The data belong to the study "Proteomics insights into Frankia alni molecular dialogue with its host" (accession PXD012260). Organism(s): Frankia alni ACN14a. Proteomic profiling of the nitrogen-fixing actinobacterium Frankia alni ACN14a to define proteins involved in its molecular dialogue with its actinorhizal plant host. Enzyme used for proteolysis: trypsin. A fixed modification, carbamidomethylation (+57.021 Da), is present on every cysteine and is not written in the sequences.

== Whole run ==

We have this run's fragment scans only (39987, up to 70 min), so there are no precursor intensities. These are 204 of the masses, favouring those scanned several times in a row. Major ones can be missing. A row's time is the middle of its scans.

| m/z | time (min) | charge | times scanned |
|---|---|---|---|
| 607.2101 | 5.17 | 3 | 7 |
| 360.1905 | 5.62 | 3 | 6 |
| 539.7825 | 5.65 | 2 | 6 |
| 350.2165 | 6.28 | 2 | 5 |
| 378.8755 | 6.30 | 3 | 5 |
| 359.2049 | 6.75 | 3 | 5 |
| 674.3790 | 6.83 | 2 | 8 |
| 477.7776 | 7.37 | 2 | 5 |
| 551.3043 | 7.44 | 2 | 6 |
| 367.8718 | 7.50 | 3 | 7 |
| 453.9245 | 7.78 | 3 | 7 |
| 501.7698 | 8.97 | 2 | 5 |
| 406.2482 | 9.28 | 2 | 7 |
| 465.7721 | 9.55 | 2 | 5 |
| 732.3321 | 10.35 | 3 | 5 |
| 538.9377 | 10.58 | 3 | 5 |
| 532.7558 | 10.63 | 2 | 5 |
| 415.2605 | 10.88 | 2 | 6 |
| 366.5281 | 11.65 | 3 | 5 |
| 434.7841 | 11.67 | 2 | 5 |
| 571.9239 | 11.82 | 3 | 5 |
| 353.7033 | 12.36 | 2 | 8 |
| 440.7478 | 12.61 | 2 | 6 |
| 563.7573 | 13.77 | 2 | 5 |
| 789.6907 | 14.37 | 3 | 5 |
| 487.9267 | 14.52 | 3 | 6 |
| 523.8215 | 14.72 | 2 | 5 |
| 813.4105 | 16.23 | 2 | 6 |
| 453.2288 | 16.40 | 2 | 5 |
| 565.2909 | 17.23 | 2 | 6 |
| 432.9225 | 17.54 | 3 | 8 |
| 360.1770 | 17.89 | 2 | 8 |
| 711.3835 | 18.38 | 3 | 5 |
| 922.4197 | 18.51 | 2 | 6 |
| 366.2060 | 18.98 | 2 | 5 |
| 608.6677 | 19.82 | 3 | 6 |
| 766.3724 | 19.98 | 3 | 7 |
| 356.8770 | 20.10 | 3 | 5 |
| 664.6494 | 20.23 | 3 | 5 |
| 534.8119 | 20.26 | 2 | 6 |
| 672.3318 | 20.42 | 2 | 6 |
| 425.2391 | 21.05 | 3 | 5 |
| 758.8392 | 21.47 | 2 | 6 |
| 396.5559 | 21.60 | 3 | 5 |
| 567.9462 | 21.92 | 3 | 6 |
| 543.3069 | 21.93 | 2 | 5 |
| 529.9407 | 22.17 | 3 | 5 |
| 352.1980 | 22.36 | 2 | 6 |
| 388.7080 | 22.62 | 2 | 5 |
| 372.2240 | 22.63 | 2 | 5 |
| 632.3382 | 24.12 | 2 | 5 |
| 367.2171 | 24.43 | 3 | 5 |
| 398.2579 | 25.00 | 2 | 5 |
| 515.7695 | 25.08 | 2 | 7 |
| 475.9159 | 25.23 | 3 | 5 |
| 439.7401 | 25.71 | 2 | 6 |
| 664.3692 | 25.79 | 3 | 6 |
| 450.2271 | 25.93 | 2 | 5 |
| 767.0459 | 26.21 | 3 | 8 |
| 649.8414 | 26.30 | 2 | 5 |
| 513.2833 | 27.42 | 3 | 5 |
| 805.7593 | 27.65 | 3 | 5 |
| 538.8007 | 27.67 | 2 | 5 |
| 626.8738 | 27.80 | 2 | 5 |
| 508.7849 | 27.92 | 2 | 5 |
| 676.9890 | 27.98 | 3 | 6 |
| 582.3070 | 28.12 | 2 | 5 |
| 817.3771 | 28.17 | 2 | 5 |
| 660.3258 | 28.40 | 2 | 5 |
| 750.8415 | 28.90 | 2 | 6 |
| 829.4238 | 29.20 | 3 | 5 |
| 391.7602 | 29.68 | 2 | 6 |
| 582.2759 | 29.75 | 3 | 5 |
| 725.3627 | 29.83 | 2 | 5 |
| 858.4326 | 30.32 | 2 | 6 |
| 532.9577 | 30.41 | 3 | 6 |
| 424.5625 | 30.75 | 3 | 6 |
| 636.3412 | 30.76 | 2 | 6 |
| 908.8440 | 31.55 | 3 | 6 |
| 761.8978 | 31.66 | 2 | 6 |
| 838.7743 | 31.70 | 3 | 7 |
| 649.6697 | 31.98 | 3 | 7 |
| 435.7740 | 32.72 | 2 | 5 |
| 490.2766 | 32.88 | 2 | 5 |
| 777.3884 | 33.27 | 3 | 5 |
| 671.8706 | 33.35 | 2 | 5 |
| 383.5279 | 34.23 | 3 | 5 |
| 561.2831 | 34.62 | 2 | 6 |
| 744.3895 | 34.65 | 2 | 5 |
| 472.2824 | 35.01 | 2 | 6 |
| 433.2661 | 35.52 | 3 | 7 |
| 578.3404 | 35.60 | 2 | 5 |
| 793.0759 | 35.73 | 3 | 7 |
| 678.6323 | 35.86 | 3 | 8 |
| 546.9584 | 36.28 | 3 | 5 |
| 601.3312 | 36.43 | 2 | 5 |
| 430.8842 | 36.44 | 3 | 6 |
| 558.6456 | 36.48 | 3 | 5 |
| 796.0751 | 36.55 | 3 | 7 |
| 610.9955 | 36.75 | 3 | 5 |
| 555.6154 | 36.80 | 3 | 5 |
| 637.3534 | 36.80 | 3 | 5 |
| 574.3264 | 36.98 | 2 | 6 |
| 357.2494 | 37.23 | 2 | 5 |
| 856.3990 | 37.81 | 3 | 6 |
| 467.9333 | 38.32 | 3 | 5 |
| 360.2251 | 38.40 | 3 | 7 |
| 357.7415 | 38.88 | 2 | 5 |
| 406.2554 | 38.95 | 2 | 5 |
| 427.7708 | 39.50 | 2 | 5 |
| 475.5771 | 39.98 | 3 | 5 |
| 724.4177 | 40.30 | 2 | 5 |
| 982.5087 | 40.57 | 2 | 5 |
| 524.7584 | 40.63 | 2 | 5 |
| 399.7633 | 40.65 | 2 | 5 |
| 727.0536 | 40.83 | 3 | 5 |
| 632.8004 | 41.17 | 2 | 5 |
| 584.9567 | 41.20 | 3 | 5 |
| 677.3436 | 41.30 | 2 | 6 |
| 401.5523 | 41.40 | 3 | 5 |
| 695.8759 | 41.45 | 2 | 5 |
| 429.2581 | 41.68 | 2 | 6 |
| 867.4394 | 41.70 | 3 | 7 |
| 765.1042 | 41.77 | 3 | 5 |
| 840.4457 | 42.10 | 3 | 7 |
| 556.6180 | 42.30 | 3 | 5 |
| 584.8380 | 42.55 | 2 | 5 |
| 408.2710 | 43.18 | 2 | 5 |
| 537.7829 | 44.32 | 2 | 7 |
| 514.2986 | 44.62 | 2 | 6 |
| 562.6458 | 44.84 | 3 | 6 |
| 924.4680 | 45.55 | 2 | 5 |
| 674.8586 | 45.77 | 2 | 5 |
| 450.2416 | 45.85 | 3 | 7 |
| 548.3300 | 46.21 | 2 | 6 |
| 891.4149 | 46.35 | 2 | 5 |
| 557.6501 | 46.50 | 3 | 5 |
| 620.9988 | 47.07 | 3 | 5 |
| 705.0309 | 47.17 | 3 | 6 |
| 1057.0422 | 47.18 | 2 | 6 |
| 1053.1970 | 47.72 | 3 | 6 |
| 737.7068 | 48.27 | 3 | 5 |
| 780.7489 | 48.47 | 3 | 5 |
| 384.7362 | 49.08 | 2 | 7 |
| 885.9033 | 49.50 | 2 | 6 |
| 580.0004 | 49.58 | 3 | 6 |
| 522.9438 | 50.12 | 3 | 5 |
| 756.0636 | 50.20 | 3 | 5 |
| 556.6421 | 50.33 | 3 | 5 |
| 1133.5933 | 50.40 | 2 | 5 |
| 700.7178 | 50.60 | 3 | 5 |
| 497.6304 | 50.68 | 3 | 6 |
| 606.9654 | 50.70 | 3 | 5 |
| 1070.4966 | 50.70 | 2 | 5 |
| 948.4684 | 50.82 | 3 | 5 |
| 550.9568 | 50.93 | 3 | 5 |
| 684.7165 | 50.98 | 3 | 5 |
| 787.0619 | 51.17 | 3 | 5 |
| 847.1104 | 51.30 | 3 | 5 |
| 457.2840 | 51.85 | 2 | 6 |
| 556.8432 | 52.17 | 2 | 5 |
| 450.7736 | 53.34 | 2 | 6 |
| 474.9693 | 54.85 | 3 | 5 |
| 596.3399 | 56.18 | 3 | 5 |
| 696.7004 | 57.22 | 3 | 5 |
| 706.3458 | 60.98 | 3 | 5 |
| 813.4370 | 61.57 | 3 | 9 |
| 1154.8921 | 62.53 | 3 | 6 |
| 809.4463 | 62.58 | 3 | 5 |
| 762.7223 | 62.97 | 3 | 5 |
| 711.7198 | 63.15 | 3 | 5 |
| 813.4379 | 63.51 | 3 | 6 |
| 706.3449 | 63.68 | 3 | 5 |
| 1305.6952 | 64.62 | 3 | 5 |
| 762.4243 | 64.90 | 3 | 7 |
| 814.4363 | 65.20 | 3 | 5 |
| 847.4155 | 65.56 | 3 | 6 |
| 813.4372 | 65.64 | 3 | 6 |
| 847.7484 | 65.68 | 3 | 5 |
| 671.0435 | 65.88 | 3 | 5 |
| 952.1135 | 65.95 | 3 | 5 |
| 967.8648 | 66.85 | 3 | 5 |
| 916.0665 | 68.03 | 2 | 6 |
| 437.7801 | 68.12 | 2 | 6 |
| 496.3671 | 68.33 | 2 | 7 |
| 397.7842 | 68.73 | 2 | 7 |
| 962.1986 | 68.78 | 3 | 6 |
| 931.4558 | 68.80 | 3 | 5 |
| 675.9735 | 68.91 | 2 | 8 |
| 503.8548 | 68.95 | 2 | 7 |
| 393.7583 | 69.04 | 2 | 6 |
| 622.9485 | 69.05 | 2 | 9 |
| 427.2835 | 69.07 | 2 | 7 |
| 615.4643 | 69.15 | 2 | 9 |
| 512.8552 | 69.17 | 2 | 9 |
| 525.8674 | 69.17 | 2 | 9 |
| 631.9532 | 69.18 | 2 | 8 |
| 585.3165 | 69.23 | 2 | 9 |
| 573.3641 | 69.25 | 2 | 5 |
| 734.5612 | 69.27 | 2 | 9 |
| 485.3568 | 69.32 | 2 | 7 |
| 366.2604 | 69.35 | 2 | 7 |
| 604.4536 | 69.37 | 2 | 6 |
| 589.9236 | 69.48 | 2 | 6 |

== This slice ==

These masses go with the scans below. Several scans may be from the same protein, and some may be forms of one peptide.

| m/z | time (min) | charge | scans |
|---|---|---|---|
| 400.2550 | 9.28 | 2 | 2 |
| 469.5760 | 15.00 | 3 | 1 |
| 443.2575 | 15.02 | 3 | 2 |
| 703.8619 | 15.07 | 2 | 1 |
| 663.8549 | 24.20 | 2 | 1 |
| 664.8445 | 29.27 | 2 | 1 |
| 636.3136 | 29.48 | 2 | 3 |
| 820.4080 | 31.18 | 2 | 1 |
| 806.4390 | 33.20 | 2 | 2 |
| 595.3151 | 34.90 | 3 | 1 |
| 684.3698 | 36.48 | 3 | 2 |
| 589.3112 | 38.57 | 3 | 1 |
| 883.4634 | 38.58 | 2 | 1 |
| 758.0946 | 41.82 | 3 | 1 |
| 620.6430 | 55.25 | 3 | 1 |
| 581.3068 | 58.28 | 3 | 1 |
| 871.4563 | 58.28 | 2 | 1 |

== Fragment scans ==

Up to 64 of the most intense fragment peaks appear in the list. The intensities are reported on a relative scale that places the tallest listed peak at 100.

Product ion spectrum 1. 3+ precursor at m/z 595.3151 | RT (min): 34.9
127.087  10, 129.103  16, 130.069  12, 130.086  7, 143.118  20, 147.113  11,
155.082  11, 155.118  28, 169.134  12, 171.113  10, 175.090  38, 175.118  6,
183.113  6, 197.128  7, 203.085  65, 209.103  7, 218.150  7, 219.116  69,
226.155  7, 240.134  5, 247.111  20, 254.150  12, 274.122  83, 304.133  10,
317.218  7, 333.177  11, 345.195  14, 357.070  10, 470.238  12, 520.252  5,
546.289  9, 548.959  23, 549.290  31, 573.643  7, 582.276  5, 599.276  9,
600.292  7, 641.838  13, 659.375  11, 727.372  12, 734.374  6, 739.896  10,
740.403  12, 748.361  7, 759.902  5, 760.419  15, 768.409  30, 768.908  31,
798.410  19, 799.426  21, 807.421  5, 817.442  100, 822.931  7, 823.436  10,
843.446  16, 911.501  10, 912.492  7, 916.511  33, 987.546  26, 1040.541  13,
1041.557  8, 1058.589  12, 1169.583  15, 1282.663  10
What each peak is:
mz,ion
147.113,y1 +K
333.177,y3 +GE
470.238,y4 +H
599.276,y5 +E
727.372,y6 +K
798.410,y7 +A
911.501,y8 +I
1040.541,y9 +E
1169.583,y10 +E
1282.663,y11 +L
641.838,y11^2+
739.896,y13^2+ +PV
768.409,y14^2+ +G
247.111,b2 +M[Oxidation]V
304.133,b3 +G
129.103,y1-18
130.086,y1-17
130.069,y2-17^2+
759.902,y14-17^2+
183.113,b2-64
240.134,b3-64
807.421,b8-64
219.116,a2
254.150,internal-VGP
740.403,y13^2+ iso1
768.908,y14^2+ iso1
Peptide call: M[Oxidation]VGPVLEEIAKEHGEK picked at isotope +2
Conf.: 90%

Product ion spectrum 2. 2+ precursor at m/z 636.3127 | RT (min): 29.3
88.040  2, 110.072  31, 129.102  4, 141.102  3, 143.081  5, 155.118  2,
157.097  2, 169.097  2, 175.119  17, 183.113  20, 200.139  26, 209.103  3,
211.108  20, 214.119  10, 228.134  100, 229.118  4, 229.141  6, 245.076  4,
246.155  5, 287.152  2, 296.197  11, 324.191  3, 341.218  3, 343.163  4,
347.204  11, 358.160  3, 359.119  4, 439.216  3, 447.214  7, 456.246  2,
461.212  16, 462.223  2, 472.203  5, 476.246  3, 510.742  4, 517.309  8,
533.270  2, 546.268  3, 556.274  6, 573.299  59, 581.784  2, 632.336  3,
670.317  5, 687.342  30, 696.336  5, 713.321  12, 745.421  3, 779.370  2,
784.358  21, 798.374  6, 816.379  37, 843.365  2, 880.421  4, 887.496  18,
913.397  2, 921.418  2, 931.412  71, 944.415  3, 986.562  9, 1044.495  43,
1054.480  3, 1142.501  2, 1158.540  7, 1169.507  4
What each peak is:
mz,ion
175.119,y1 +R
246.155,y2 +A
347.204,y3 +T
476.246,y4 +E
573.299,y5 +P
287.152,y5^2+
687.342,y6 +N
816.379,y7 +E
931.412,y8 +D
1044.495,y9 +I
1158.540,y10 +N
228.134,b2 +LN
341.218,b3 +I
456.246,b4 +D
556.274,y5-17
670.317,y6-17
798.374,y7-18
913.397,y8-18
211.108,b2-17
324.191,b3-17
439.216,b4-17
200.139,a2
229.118,internal-ID
245.076,internal-DE
343.163,internal-NID
358.160,internal-IDE
359.119,internal-DEN
472.203,internal-NIDE
88.040,imm D
Peptide call: LNIDENPETAR
Conf.: 99%

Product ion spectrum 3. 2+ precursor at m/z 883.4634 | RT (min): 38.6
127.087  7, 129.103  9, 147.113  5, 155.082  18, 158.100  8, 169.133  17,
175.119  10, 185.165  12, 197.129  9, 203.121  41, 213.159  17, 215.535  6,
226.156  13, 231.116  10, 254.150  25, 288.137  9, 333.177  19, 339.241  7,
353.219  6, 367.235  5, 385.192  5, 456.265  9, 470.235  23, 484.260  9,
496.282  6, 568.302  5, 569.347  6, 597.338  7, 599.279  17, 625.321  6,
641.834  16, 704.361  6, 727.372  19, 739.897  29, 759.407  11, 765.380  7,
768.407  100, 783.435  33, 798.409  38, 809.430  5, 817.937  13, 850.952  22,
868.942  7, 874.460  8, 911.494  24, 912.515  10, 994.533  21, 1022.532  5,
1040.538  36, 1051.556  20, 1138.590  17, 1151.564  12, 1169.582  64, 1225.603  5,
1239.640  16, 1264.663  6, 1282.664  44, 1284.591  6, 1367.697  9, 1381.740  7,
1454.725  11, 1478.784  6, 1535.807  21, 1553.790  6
What each peak is:
mz,ion
147.113,y1 +K
333.177,y3 +GE
470.235,y4 +H
599.279,y5 +E
727.372,y6 +K
798.409,y7 +A
911.494,y8 +I
1040.538,y9 +E
1169.582,y10 +E
1282.664,y11 +L
641.834,y11^2+
1381.740,y12 +V
1478.784,y13 +P
739.897,y13^2+
1535.807,y14 +G
768.407,y14^2+
817.937,y15^2+ +V
231.116,b2 +MV
288.137,b3 +G
385.192,b4 +P
484.260,b5 +V
597.338,b6 +L
129.103,y1-18
1022.532,y9-18
1151.564,y10-18
1264.663,y11-18
759.407,y14-18^2+
809.430,y15-17^2+
203.121,a2
456.265,a5
569.347,a6
874.460,prec-18^2+
127.087,internal-GP-28
155.082,internal-GP
169.133,internal-PV-28
197.129,internal-PV
254.150,internal-VGP
353.219,internal-VGPV
367.235,internal-GPVL
568.302,internal-PVLEE
Peptide call: MVGPVLEEIAKEHGEK
Conf.: 99%
Probable co-eluting peptide: IVVSGATSGPNPPAELTR, charge 2, m/z 883.48; its peaks: y1 175.119, b2 213.159, y7 783.435, y9 994.533, y10 1051.556, y11 1138.590, y12 1239.640, y14 1367.697, y15 1454.725, y16 1553.790

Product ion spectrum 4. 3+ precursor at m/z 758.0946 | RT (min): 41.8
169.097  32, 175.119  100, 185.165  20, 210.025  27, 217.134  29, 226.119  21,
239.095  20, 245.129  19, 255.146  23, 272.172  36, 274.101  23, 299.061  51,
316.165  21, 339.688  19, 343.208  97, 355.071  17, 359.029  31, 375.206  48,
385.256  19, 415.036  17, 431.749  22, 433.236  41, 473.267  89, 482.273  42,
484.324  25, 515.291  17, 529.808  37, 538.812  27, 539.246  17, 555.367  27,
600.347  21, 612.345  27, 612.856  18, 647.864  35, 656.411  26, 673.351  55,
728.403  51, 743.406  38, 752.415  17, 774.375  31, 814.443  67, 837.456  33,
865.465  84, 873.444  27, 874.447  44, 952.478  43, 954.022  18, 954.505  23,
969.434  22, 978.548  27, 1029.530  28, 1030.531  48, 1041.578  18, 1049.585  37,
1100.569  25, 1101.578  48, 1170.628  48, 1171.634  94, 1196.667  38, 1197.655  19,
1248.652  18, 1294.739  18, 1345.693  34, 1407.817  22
What each peak is:
mz,ion
175.119,y1 +R
272.172,y2 +P
385.256,y3 +L
600.347,y5 +QS
728.403,y6 +Q
865.465,y7 +H
433.236,y7^2+
978.548,y8 +I
1049.585,y9 +A
339.688,b6^2+
375.206,b7^2+ +A
431.749,b8^2+ +L
482.273,b9^2+ +T
538.812,b10^2+ +L
612.345,b11^2+ +F
1294.739,b12 +A
647.864,b12^2+
1407.817,b13 +I
255.146,y2-17
473.267,b9-18^2+
529.808,b10-18^2+
752.415,prec-17^3+
Peptide call: LRAEHAALTLFAIHQQSLPR
Conf.: 99%

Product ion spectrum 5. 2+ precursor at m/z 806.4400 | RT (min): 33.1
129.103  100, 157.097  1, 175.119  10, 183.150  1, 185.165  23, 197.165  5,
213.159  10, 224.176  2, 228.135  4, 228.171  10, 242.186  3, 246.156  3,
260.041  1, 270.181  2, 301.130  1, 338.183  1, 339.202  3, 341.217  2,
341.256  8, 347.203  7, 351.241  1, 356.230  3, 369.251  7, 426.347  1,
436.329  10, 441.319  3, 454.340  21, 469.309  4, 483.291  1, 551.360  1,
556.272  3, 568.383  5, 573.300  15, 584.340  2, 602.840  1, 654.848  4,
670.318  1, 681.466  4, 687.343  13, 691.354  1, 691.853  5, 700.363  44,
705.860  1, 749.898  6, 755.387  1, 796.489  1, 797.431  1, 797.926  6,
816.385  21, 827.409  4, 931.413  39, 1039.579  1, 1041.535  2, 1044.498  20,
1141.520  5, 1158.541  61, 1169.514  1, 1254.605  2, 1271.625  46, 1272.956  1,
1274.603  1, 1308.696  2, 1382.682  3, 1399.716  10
Relative to scan 2, the neutral mass is about 340.25 Da heavier. Recurring here: that scan's y2, y3, y5, y6, y7, y8, y9 and y10. Moved by the same mass: scan 2's b2 to 568.383 (b5 here), b3 to 681.466 (b6 here), b4 to 796.489 (b7 here).
What each peak is:
mz,ion
175.119,y1 +R
246.156,y2 +A
347.203,y3 +T
573.300,y5 +PE
687.343,y6 +N
816.385,y7 +E
931.413,y8 +D
1044.498,y9 +I
1158.541,y10 +N
1271.625,y11 +L
1399.716,y12 +K
700.363,y12^2+
749.898,y13^2+ +V
213.159,b2 +IV
341.256,b3 +K
454.340,b4 +L
568.383,b5 +N
681.466,b6 +I
796.489,b7 +D
1039.579,b9 +EN
556.272,y5-17
670.318,y6-17
1141.520,y10-17
1254.605,y11-17
1382.682,y12-17
691.354,y12-18^2+
691.853,y12-17^2+
436.329,b4-18
551.360,b5-17
185.165,a2
426.347,a4
797.431,prec-18^2+
797.926,prec-17^2+
228.135,internal-LN
228.171,internal-VK
242.186,internal-KL
341.217,internal-LNI
356.230,internal-KLN
Peptide call: IVKLNIDENPETAR
Conf.: 99%

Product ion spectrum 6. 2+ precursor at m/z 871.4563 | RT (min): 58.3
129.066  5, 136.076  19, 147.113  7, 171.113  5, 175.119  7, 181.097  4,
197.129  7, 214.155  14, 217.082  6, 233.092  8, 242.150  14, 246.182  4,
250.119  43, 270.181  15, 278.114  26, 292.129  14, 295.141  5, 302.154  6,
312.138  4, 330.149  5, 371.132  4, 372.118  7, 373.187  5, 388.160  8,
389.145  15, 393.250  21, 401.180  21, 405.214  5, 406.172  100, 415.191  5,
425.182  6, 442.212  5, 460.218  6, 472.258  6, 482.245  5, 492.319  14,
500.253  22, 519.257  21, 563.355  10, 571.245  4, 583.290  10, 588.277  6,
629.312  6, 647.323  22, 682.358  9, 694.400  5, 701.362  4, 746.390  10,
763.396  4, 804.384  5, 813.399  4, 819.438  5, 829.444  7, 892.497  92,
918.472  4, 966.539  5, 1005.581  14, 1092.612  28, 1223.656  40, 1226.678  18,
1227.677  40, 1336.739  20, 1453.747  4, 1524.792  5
What each peak is:
mz,ion
147.113,y1 +K
246.182,y2 +V
393.250,y3 +F
492.319,y4 +V
563.355,y5 +A
694.400,y6 +M
892.497,y8 +PT
1005.581,y9 +I
1092.612,y10 +S
1223.656,y11 +M
1336.739,y12 +I
278.114,b2 +NY
406.172,b3 +Q
519.257,b4 +I
388.160,b3-18
389.145,b3-17
250.119,a2
171.113,internal-AV
214.155,internal-QI-28
242.150,internal-QI
292.129,internal-YQ
302.154,internal-MAV
312.138,internal-PTM-18
330.149,internal-PTM
405.214,internal-YQI
500.253,internal-PTMAV
647.323,internal-PTMAVF
136.076,imm Y
Peptide call: NYQIMSIPTMAVFVK
Conf.: 99%

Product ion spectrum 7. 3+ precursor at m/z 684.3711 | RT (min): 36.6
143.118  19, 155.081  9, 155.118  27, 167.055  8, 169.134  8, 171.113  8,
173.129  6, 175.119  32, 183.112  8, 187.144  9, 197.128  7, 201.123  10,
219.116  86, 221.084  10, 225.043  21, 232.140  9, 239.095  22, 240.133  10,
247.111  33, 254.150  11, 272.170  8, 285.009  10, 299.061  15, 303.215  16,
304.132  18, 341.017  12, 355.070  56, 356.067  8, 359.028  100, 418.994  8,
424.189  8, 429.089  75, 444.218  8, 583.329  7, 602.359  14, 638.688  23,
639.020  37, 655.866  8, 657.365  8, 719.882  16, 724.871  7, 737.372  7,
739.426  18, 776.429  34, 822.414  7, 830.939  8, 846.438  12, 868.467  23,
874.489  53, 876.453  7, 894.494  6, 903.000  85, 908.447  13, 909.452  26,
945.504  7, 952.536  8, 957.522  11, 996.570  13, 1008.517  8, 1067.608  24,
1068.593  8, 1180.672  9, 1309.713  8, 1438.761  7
What each peak is:
mz,ion
175.119,y1 +R
602.359,y5
739.426,y6 +H
868.467,y7 +E
996.570,y8 +K
1067.608,y9 +A
1180.672,y10 +I
1309.713,y11 +E
1438.761,y12 +E
719.882,y12^2+
776.429,y13^2+ +L
874.489,y15^2+ +PV
903.000,y16^2+ +G
952.536,y17^2+ +V
247.111,b2 +M[Oxidation]V
304.132,b3 +G
894.494,y16-17^2+
183.112,b2-64
240.133,b3-64
583.329,b11-18^2+
219.116,a2
155.081,internal-GP
169.134,internal-PV-28
197.128,internal-PV
254.150,internal-VGP
Peptide call: M[Oxidation]VGPVLEEIAKEHGEKLR
Conf.: 99%

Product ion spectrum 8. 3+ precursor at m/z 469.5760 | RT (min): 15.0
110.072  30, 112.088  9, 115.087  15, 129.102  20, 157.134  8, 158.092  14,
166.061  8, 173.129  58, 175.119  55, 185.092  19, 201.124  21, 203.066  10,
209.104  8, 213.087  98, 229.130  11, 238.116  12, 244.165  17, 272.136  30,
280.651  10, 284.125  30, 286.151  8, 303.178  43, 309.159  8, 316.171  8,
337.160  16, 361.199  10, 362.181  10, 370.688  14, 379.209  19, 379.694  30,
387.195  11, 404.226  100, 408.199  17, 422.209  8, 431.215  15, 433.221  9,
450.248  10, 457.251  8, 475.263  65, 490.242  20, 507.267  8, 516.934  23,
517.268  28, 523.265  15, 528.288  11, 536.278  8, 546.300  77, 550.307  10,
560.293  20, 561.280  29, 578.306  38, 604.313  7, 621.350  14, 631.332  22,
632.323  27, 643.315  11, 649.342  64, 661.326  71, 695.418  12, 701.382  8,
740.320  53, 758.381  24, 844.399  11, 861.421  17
What each peak is:
mz,ion
175.119,y1 +R
303.178,y3 +GA
404.226,y4 +T
475.263,y5 +A
546.300,y6 +A
661.326,y7 +D
758.381,y8 +P
379.694,y8^2+
379.209,b3 +QIH
450.248,b4 +A
507.267,b5 +G
578.306,b6 +A
649.342,b7 +A
861.421,b9 +PD
431.215,b9^2+
158.092,y1-17
229.130,y2-17
286.151,y3-17
387.195,y4-17
457.251,y5-18
528.288,y6-18
643.315,y7-18
370.688,y8-18^2+
361.199,b3-18
362.181,b3-17
433.221,b4-17
490.242,b5-17
560.293,b6-18
561.280,b6-17
280.651,b6-18^2+
631.332,b7-18
316.171,b7-18^2+
844.399,b9-17
422.209,b9-18^2+
550.307,a6
621.350,a7
185.092,internal-PD-28
209.104,internal-HA
213.087,internal-PD
284.125,internal-APD
337.160,internal-HAGA
110.072,imm H
112.088,imm R-17
Peptide call: QIHAGAAPDAATGAR
Conf.: 99%

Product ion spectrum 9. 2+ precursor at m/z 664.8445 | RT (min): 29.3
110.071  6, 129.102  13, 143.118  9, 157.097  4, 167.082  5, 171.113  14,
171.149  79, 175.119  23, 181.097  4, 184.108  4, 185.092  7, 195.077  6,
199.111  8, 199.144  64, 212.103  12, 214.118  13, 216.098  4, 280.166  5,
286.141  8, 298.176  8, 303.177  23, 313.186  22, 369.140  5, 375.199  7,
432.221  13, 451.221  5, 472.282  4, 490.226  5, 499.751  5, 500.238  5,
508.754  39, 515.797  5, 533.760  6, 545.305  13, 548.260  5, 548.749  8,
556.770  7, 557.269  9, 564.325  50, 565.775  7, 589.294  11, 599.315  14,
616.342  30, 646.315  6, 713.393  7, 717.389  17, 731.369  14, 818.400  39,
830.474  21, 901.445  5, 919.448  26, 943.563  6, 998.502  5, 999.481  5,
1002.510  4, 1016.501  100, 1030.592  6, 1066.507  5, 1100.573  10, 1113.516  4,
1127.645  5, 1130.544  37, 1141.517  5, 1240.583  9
What each peak is:
mz,ion
175.119,y1 +R
303.177,y2 +Q
432.221,y3 +E
545.305,y4 +L
616.342,y5 +A
731.369,y6 +D
818.400,y7 +S
919.448,y8 +T
1016.501,y9 +P
508.754,y9^2+
1130.544,y10 +N
565.775,y10^2+
199.144,b2 +VV
313.186,b3 +N
599.315,y5-17
901.445,y8-18
451.221,y8-18^2+
999.481,y9-17
499.751,y9-18^2+
500.238,y9-17^2+
1113.516,y10-17
556.770,y10-18^2+
171.149,a2
184.108,internal-NP-28
212.103,internal-NP
214.118,internal-VN
286.141,internal-PTS
Peptide call: VVNPTSDALEQR
Conf.: 99%
Probable co-eluting peptide: SDPSIIKVDAER, charge 2, m/z 665.35; its peaks: y3 375.199, y4 490.226, y5 589.294, y6 717.389, y7 830.474, y8 943.563, y9 1030.592, y10 1127.645

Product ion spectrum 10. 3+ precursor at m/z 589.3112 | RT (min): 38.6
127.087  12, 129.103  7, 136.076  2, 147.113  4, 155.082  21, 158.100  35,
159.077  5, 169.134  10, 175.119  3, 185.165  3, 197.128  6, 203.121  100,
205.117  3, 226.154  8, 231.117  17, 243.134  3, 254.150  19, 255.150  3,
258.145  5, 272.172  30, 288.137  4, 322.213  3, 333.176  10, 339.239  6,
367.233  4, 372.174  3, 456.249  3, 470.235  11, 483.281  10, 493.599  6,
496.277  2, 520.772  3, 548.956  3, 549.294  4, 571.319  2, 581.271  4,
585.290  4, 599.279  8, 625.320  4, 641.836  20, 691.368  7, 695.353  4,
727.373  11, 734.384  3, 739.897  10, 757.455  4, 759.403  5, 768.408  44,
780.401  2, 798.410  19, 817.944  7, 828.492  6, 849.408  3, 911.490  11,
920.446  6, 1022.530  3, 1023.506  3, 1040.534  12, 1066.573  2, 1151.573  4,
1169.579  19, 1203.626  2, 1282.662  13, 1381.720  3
Same neutral mass as scan 3, at another charge and at about the same time. The peaks in common include scan 3's y9, y10, y11, y11^2+, y12, y13^2+, y14^2+ and y15^2+.
What each peak is:
mz,ion
147.113,y1 +K
333.176,y3 +GE
470.235,y4 +H
599.279,y5 +E
727.373,y6 +K
798.410,y7 +A
911.490,y8 +I
456.249,y8^2+
1040.534,y9 +E
520.772,y9^2+
1169.579,y10 +E
585.290,y10^2+
1282.662,y11 +L
641.836,y11^2+
1381.720,y12 +V
691.368,y12^2+
739.897,y13^2+ +P
493.599,y13^3+
768.408,y14^2+ +G
817.944,y15^2+ +V
231.117,b2 +MV
288.137,b3 +G
129.103,y1-18
258.145,y2-18
581.271,y5-18
780.401,y7-18
1022.530,y9-18
1023.506,y9-17
1151.573,y10-18
759.403,y14-18^2+
203.121,a2
127.087,internal-GP-28
155.082,internal-GP
169.134,internal-PV-28
197.128,internal-PV
243.134,internal-LE
254.150,internal-VGP
367.233,internal-GPVL
372.174,internal-LEE
Peptide call: MVGPVLEEIAKEHGEK
Conf.: 99%

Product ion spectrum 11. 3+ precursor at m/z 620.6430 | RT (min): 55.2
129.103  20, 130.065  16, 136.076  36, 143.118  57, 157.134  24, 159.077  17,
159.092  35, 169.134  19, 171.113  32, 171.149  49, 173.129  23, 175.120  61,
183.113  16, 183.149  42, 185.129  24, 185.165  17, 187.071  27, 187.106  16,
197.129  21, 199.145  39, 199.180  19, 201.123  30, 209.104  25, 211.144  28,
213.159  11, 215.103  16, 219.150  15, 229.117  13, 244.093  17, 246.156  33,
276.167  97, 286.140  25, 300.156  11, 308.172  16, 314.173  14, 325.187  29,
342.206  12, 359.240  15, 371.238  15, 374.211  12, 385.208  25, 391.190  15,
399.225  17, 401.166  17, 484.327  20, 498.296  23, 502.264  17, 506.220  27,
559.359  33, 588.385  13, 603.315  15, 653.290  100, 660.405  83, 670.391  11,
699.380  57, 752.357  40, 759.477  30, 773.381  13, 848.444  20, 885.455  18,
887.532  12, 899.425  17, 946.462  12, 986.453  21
What each peak is:
mz,ion
175.120,y1 +R
276.167,y2 +T
391.190,y3 +D
506.220,y4 +D
653.290,y5 +F
752.357,y6 +V
899.425,y7 +F
986.453,y8 +S
171.113,b2 +AV
143.118,a2
502.264,internal-PIYQ
603.315,internal-PIYQT
136.076,imm Y
Peptide call: AVPIYQTTSFVFDDTR
Conf.: 99%

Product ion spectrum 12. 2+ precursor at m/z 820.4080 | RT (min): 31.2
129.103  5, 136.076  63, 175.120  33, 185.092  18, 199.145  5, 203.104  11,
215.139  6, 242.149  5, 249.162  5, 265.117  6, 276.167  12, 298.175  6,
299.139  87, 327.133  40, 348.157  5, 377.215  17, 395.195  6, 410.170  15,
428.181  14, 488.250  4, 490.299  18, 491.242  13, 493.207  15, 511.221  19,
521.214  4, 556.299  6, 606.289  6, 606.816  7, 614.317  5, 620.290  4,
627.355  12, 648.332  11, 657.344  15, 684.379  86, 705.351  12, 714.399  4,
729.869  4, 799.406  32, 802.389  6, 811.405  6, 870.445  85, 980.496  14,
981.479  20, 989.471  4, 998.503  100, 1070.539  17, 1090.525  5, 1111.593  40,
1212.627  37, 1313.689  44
What each peak is:
mz,ion
175.120,y1 +R
276.167,y2 +T
377.215,y3 +T
490.299,y4 +L
627.355,y5 +H
684.379,y6 +G
799.406,y7 +D
870.445,y8 +A
998.503,y9 +Q
1111.593,y10 +L
556.299,y10^2+
1212.627,y11 +T
606.816,y11^2+
1313.689,y12 +T
657.344,y12^2+
327.133,b2 +YY
428.181,b3 +T
980.496,y9-18
981.479,y9-17
491.242,y9-17^2+
648.332,y12-18^2+
729.869,y13-18^2+
410.170,b3-18
511.221,b4-18
299.139,a2
811.405,prec-18^2+
185.092,internal-TT-18
203.104,internal-TT
215.139,internal-TL
242.149,internal-LQ
265.117,internal-YT
136.076,imm Y
Peptide call: YYTTLQADGHLTTR
Conf.: 99%

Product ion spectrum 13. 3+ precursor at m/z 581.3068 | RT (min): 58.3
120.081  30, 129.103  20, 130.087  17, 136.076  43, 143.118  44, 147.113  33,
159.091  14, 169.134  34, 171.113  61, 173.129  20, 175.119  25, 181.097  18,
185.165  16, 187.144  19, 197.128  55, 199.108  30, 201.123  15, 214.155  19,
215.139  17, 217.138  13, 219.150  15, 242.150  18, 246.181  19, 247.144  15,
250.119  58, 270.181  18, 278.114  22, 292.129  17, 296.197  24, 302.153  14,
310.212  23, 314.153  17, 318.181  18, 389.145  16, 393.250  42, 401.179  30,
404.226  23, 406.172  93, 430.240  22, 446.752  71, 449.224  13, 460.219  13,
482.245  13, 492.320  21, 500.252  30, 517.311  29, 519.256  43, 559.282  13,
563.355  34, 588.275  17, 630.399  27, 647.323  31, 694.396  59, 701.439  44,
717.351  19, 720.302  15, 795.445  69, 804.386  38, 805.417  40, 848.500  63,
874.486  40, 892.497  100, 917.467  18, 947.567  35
Same neutral mass as scan 6, at another charge and at about the same time. The peaks in common include scan 6's b4, y1, y2, y3, y4, y5, y6 and y8.
What each peak is:
mz,ion
147.113,y1 +K
246.181,y2 +V
393.250,y3 +F
197.128,y3^2+
492.320,y4 +V
563.355,y5 +A
694.396,y6 +M
795.445,y7 +T
892.497,y8 +P
446.752,y8^2+
278.114,b2 +NY
406.172,b3 +Q
519.256,b4 +I
129.103,y1-18
130.087,y1-17
874.486,y8-18
389.145,b3-17
720.302,b6-17
250.119,a2
143.118,internal-AV-28
171.113,internal-AV
173.129,internal-SI-28
181.097,internal-PT-18
199.108,internal-PT
201.123,internal-SI
214.155,internal-QI-28
219.150,internal-VF-28
242.150,internal-QI
247.144,internal-VF
292.129,internal-YQ
302.153,internal-MAV
318.181,internal-AVF
449.224,internal-MAVF
460.219,internal-QIMS
500.252,internal-PTMAV
647.323,internal-PTMAVF
120.081,imm F
136.076,imm Y
Peptide call: NYQIMSIPTMAVFVK
Conf.: 99%

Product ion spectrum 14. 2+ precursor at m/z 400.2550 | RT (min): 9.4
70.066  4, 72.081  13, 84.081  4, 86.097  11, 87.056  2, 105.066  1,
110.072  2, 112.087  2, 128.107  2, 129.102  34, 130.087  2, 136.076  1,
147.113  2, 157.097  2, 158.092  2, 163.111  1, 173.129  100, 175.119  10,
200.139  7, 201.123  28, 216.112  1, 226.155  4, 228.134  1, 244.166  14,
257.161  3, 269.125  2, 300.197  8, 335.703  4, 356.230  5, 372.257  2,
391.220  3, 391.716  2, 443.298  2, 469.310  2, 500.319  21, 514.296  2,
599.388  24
What each peak is:
mz,ion
147.113,y1 +K
244.166,y2 +P
372.257,y3 +K
443.298,y4 +A
500.319,y5 +G
599.388,y6 +V
201.123,b2 +SI
129.102,y1-18
130.087,y1-17
226.155,y2-18
173.129,a2
157.097,internal-VG
200.139,internal-AK
228.134,internal-VGA
257.161,internal-GAK
356.230,internal-VGAK
70.066,imm P
72.081,imm V
84.081,imm K-17
86.097,imm L/I
Peptide call: SIVGAKPK
Conf.: 99%

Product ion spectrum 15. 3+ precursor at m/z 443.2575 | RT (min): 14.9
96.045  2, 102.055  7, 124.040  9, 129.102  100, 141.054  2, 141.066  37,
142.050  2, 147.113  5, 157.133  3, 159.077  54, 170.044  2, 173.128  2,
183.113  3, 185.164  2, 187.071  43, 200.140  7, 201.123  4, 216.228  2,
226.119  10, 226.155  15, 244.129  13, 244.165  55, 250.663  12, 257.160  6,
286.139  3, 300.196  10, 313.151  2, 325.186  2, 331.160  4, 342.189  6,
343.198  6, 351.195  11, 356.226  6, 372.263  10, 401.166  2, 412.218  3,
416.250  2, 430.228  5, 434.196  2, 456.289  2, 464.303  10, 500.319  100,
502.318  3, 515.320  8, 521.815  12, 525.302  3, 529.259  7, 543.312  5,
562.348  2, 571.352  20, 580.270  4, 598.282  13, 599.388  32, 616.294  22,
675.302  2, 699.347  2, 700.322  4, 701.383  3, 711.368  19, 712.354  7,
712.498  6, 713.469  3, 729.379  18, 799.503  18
Compared with scan 14, this peptide measures about 528.26 Da heavier. Shared peaks include that scan's y1, y2, y3, y5 and y6. Shifted by that mass: scan 14's b2 to 729.379 (b7 here).
What each peak is:
mz,ion
147.113,y1 +K
244.165,y2 +P
372.263,y3 +K
500.319,y5 +GA
250.663,y5^2+
599.388,y6 +V
300.196,y6^2+
799.503,y8 +SI
464.303,y9^2+ +K
521.815,y10^2+ +D
571.352,y11^2+ +V
187.071,b2 +GE
286.139,b3 +V
401.166,b4 +D
529.259,b5 +K
616.294,b6 +S
729.379,b7 +I
129.102,y1-18
226.155,y2-18
562.348,y11-18^2+
598.282,b6-18
711.368,b7-18
712.354,b7-17
159.077,a2
701.383,a7
173.128,internal-SI-28
183.113,internal-SI-18
200.140,internal-AK
201.123,internal-SI
244.129,internal-DK
257.160,internal-GAK
313.151,internal-DKS-18
331.160,internal-DKS
343.198,internal-VDK
356.226,internal-VGAK
430.228,internal-VDKS
102.055,imm E
Peptide call: GEVDKSIVGAKPK
Conf.: 99%

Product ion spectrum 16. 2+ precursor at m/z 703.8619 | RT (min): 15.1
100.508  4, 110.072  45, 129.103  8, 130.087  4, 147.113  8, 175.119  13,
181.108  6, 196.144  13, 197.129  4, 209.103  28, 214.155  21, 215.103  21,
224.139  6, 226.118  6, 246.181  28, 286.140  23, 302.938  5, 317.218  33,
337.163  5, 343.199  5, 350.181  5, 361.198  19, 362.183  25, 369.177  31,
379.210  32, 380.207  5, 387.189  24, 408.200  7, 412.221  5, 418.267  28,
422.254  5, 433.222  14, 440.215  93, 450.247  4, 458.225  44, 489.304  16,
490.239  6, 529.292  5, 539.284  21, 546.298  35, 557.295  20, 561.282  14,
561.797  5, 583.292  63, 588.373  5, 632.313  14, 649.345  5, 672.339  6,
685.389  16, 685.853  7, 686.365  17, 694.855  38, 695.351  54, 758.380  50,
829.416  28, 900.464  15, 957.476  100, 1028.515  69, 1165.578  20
Same neutral mass as scan 8, in a different charge state and at about the same time. The peaks in common include that scan's b3, b4, b7, y1, y6 and y8.
What each peak is:
mz,ion
175.119,y1 +R
546.298,y6
758.380,y8 +PD
829.416,y9 +A
900.464,y10 +A
957.476,y11 +G
1028.515,y12 +A
1165.578,y13 +H
583.292,y13^2+
379.210,b3 +QIH
450.247,b4 +A
649.345,b7 +GAA
224.139,b2-18
361.198,b3-18
362.183,b3-17
433.222,b4-17
490.239,b5-17
561.282,b6-17
632.313,b7-17
458.225,b10-17^2+
214.155,a2
422.254,a4
694.855,prec-18^2+
695.351,prec-17^2+
181.108,internal-HA-28
209.103,internal-HA
337.163,internal-HAGA
110.072,imm H
Peptide call: QIHAGAAPDAATGAR
Conf.: 99%

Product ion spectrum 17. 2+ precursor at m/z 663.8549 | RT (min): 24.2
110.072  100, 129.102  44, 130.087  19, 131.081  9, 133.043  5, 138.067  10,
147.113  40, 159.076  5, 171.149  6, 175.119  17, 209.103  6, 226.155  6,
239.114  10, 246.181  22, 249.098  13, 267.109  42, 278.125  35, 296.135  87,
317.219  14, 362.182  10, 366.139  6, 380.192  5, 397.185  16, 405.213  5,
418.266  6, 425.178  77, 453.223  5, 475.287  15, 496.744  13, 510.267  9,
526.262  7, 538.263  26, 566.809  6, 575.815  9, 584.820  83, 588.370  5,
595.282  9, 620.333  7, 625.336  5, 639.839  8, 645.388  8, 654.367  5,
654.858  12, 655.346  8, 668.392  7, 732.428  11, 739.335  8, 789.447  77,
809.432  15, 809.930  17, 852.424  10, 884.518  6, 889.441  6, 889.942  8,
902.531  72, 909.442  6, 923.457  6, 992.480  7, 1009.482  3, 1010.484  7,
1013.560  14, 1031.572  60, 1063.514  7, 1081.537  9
What each peak is:
mz,ion
147.113,y1 +K
246.181,y2 +V
317.219,y3 +A
418.266,y4 +T
475.287,y5 +G
588.370,y6 +L
645.388,y7 +G
732.428,y8 +S
789.447,y9 +G
902.531,y10 +L
1031.572,y11 +E
584.820,y12^2+ +H
620.333,y13^2+ +A
159.076,b2 +SA
296.135,b3 +H
425.178,b4 +E
538.263,b5 +L
595.282,b6 +G
739.335,b8 +SG
852.424,b9 +L
909.442,b10 +G
1010.484,b11 +T
1081.537,b12 +A
129.102,y1-18
130.087,y1-17
884.518,y10-18
1013.560,y11-18
575.815,y12-18^2+
278.125,b3-18
992.480,b11-18
496.744,b11-18^2+
1063.514,b12-18
131.081,a2
397.185,a4
510.267,a5
655.346,prec-17^2+
209.103,internal-AH
239.114,internal-HE-28
249.098,internal-HE-18
267.109,internal-HE
362.182,internal-HEL-18
380.192,internal-HEL
110.072,imm H
Peptide call: SAHELGSGLGTAVK
Conf.: 99%

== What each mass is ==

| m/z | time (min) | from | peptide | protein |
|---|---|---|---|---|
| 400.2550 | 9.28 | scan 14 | SIVGAKPK | trxA |
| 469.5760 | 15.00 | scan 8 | QIHAGAAPDAATGAR | metY |
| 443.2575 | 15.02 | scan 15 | GEVDKSIVGAKPK | trxA |
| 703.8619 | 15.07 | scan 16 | QIHAGAAPDAATGAR | metY |
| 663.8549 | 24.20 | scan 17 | SAHELGSGLGTAVK | Type I-E CRISPR-associated protein Cse2/CasB (Q0RTG9) |
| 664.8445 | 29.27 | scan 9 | VVNPTSDALEQR | metY |
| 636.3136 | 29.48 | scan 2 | LNIDENPETAR | trxA |
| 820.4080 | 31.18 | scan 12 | YYTTLQADGHLTTR | Type I-E CRISPR-associated protein Cse2/CasB (Q0RTG9) |
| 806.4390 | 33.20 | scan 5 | IVKLNIDENPETAR | trxA |
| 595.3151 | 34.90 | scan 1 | M[Oxidation]VGPVLEEIAKEHGEK picked at isotope +2 | trxA |
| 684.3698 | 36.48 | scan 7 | M[Oxidation]VGPVLEEIAKEHGEKLR | trxA |
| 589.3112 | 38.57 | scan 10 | MVGPVLEEIAKEHGEK | trxA |
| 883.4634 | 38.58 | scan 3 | MVGPVLEEIAKEHGEK | trxA |
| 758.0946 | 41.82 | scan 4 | LRAEHAALTLFAIHQQSLPR | Type I-E CRISPR-associated protein Cse2/CasB (Q0RTG9) |
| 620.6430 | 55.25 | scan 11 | AVPIYQTTSFVFDDTR | metY |
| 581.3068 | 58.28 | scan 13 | NYQIMSIPTMAVFVK | trxA |
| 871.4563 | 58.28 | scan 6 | NYQIMSIPTMAVFVK | trxA |

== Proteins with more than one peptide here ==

- Scans 1, 2, 3, 5, 6, 7, 10, 13, 14 and 15: 7 peptides of Thioredoxin (trxA, Q0RAP5). These scans cover residues 37-96 of its 107 residues.
- Scans 4, 12 and 17: 3 peptides of Type I-E CRISPR-associated protein Cse2/CasB (FRAAL0454, Q0RTG9). These scans cover residues 18-65 of its 158 residues.
- Scans 8, 9, 11 and 16: 3 peptides of O-acetylhomoserine sulfhydrylase (metY, Q0RGA5). These scans cover residues 14-44 and 62-73 of its 432 residues.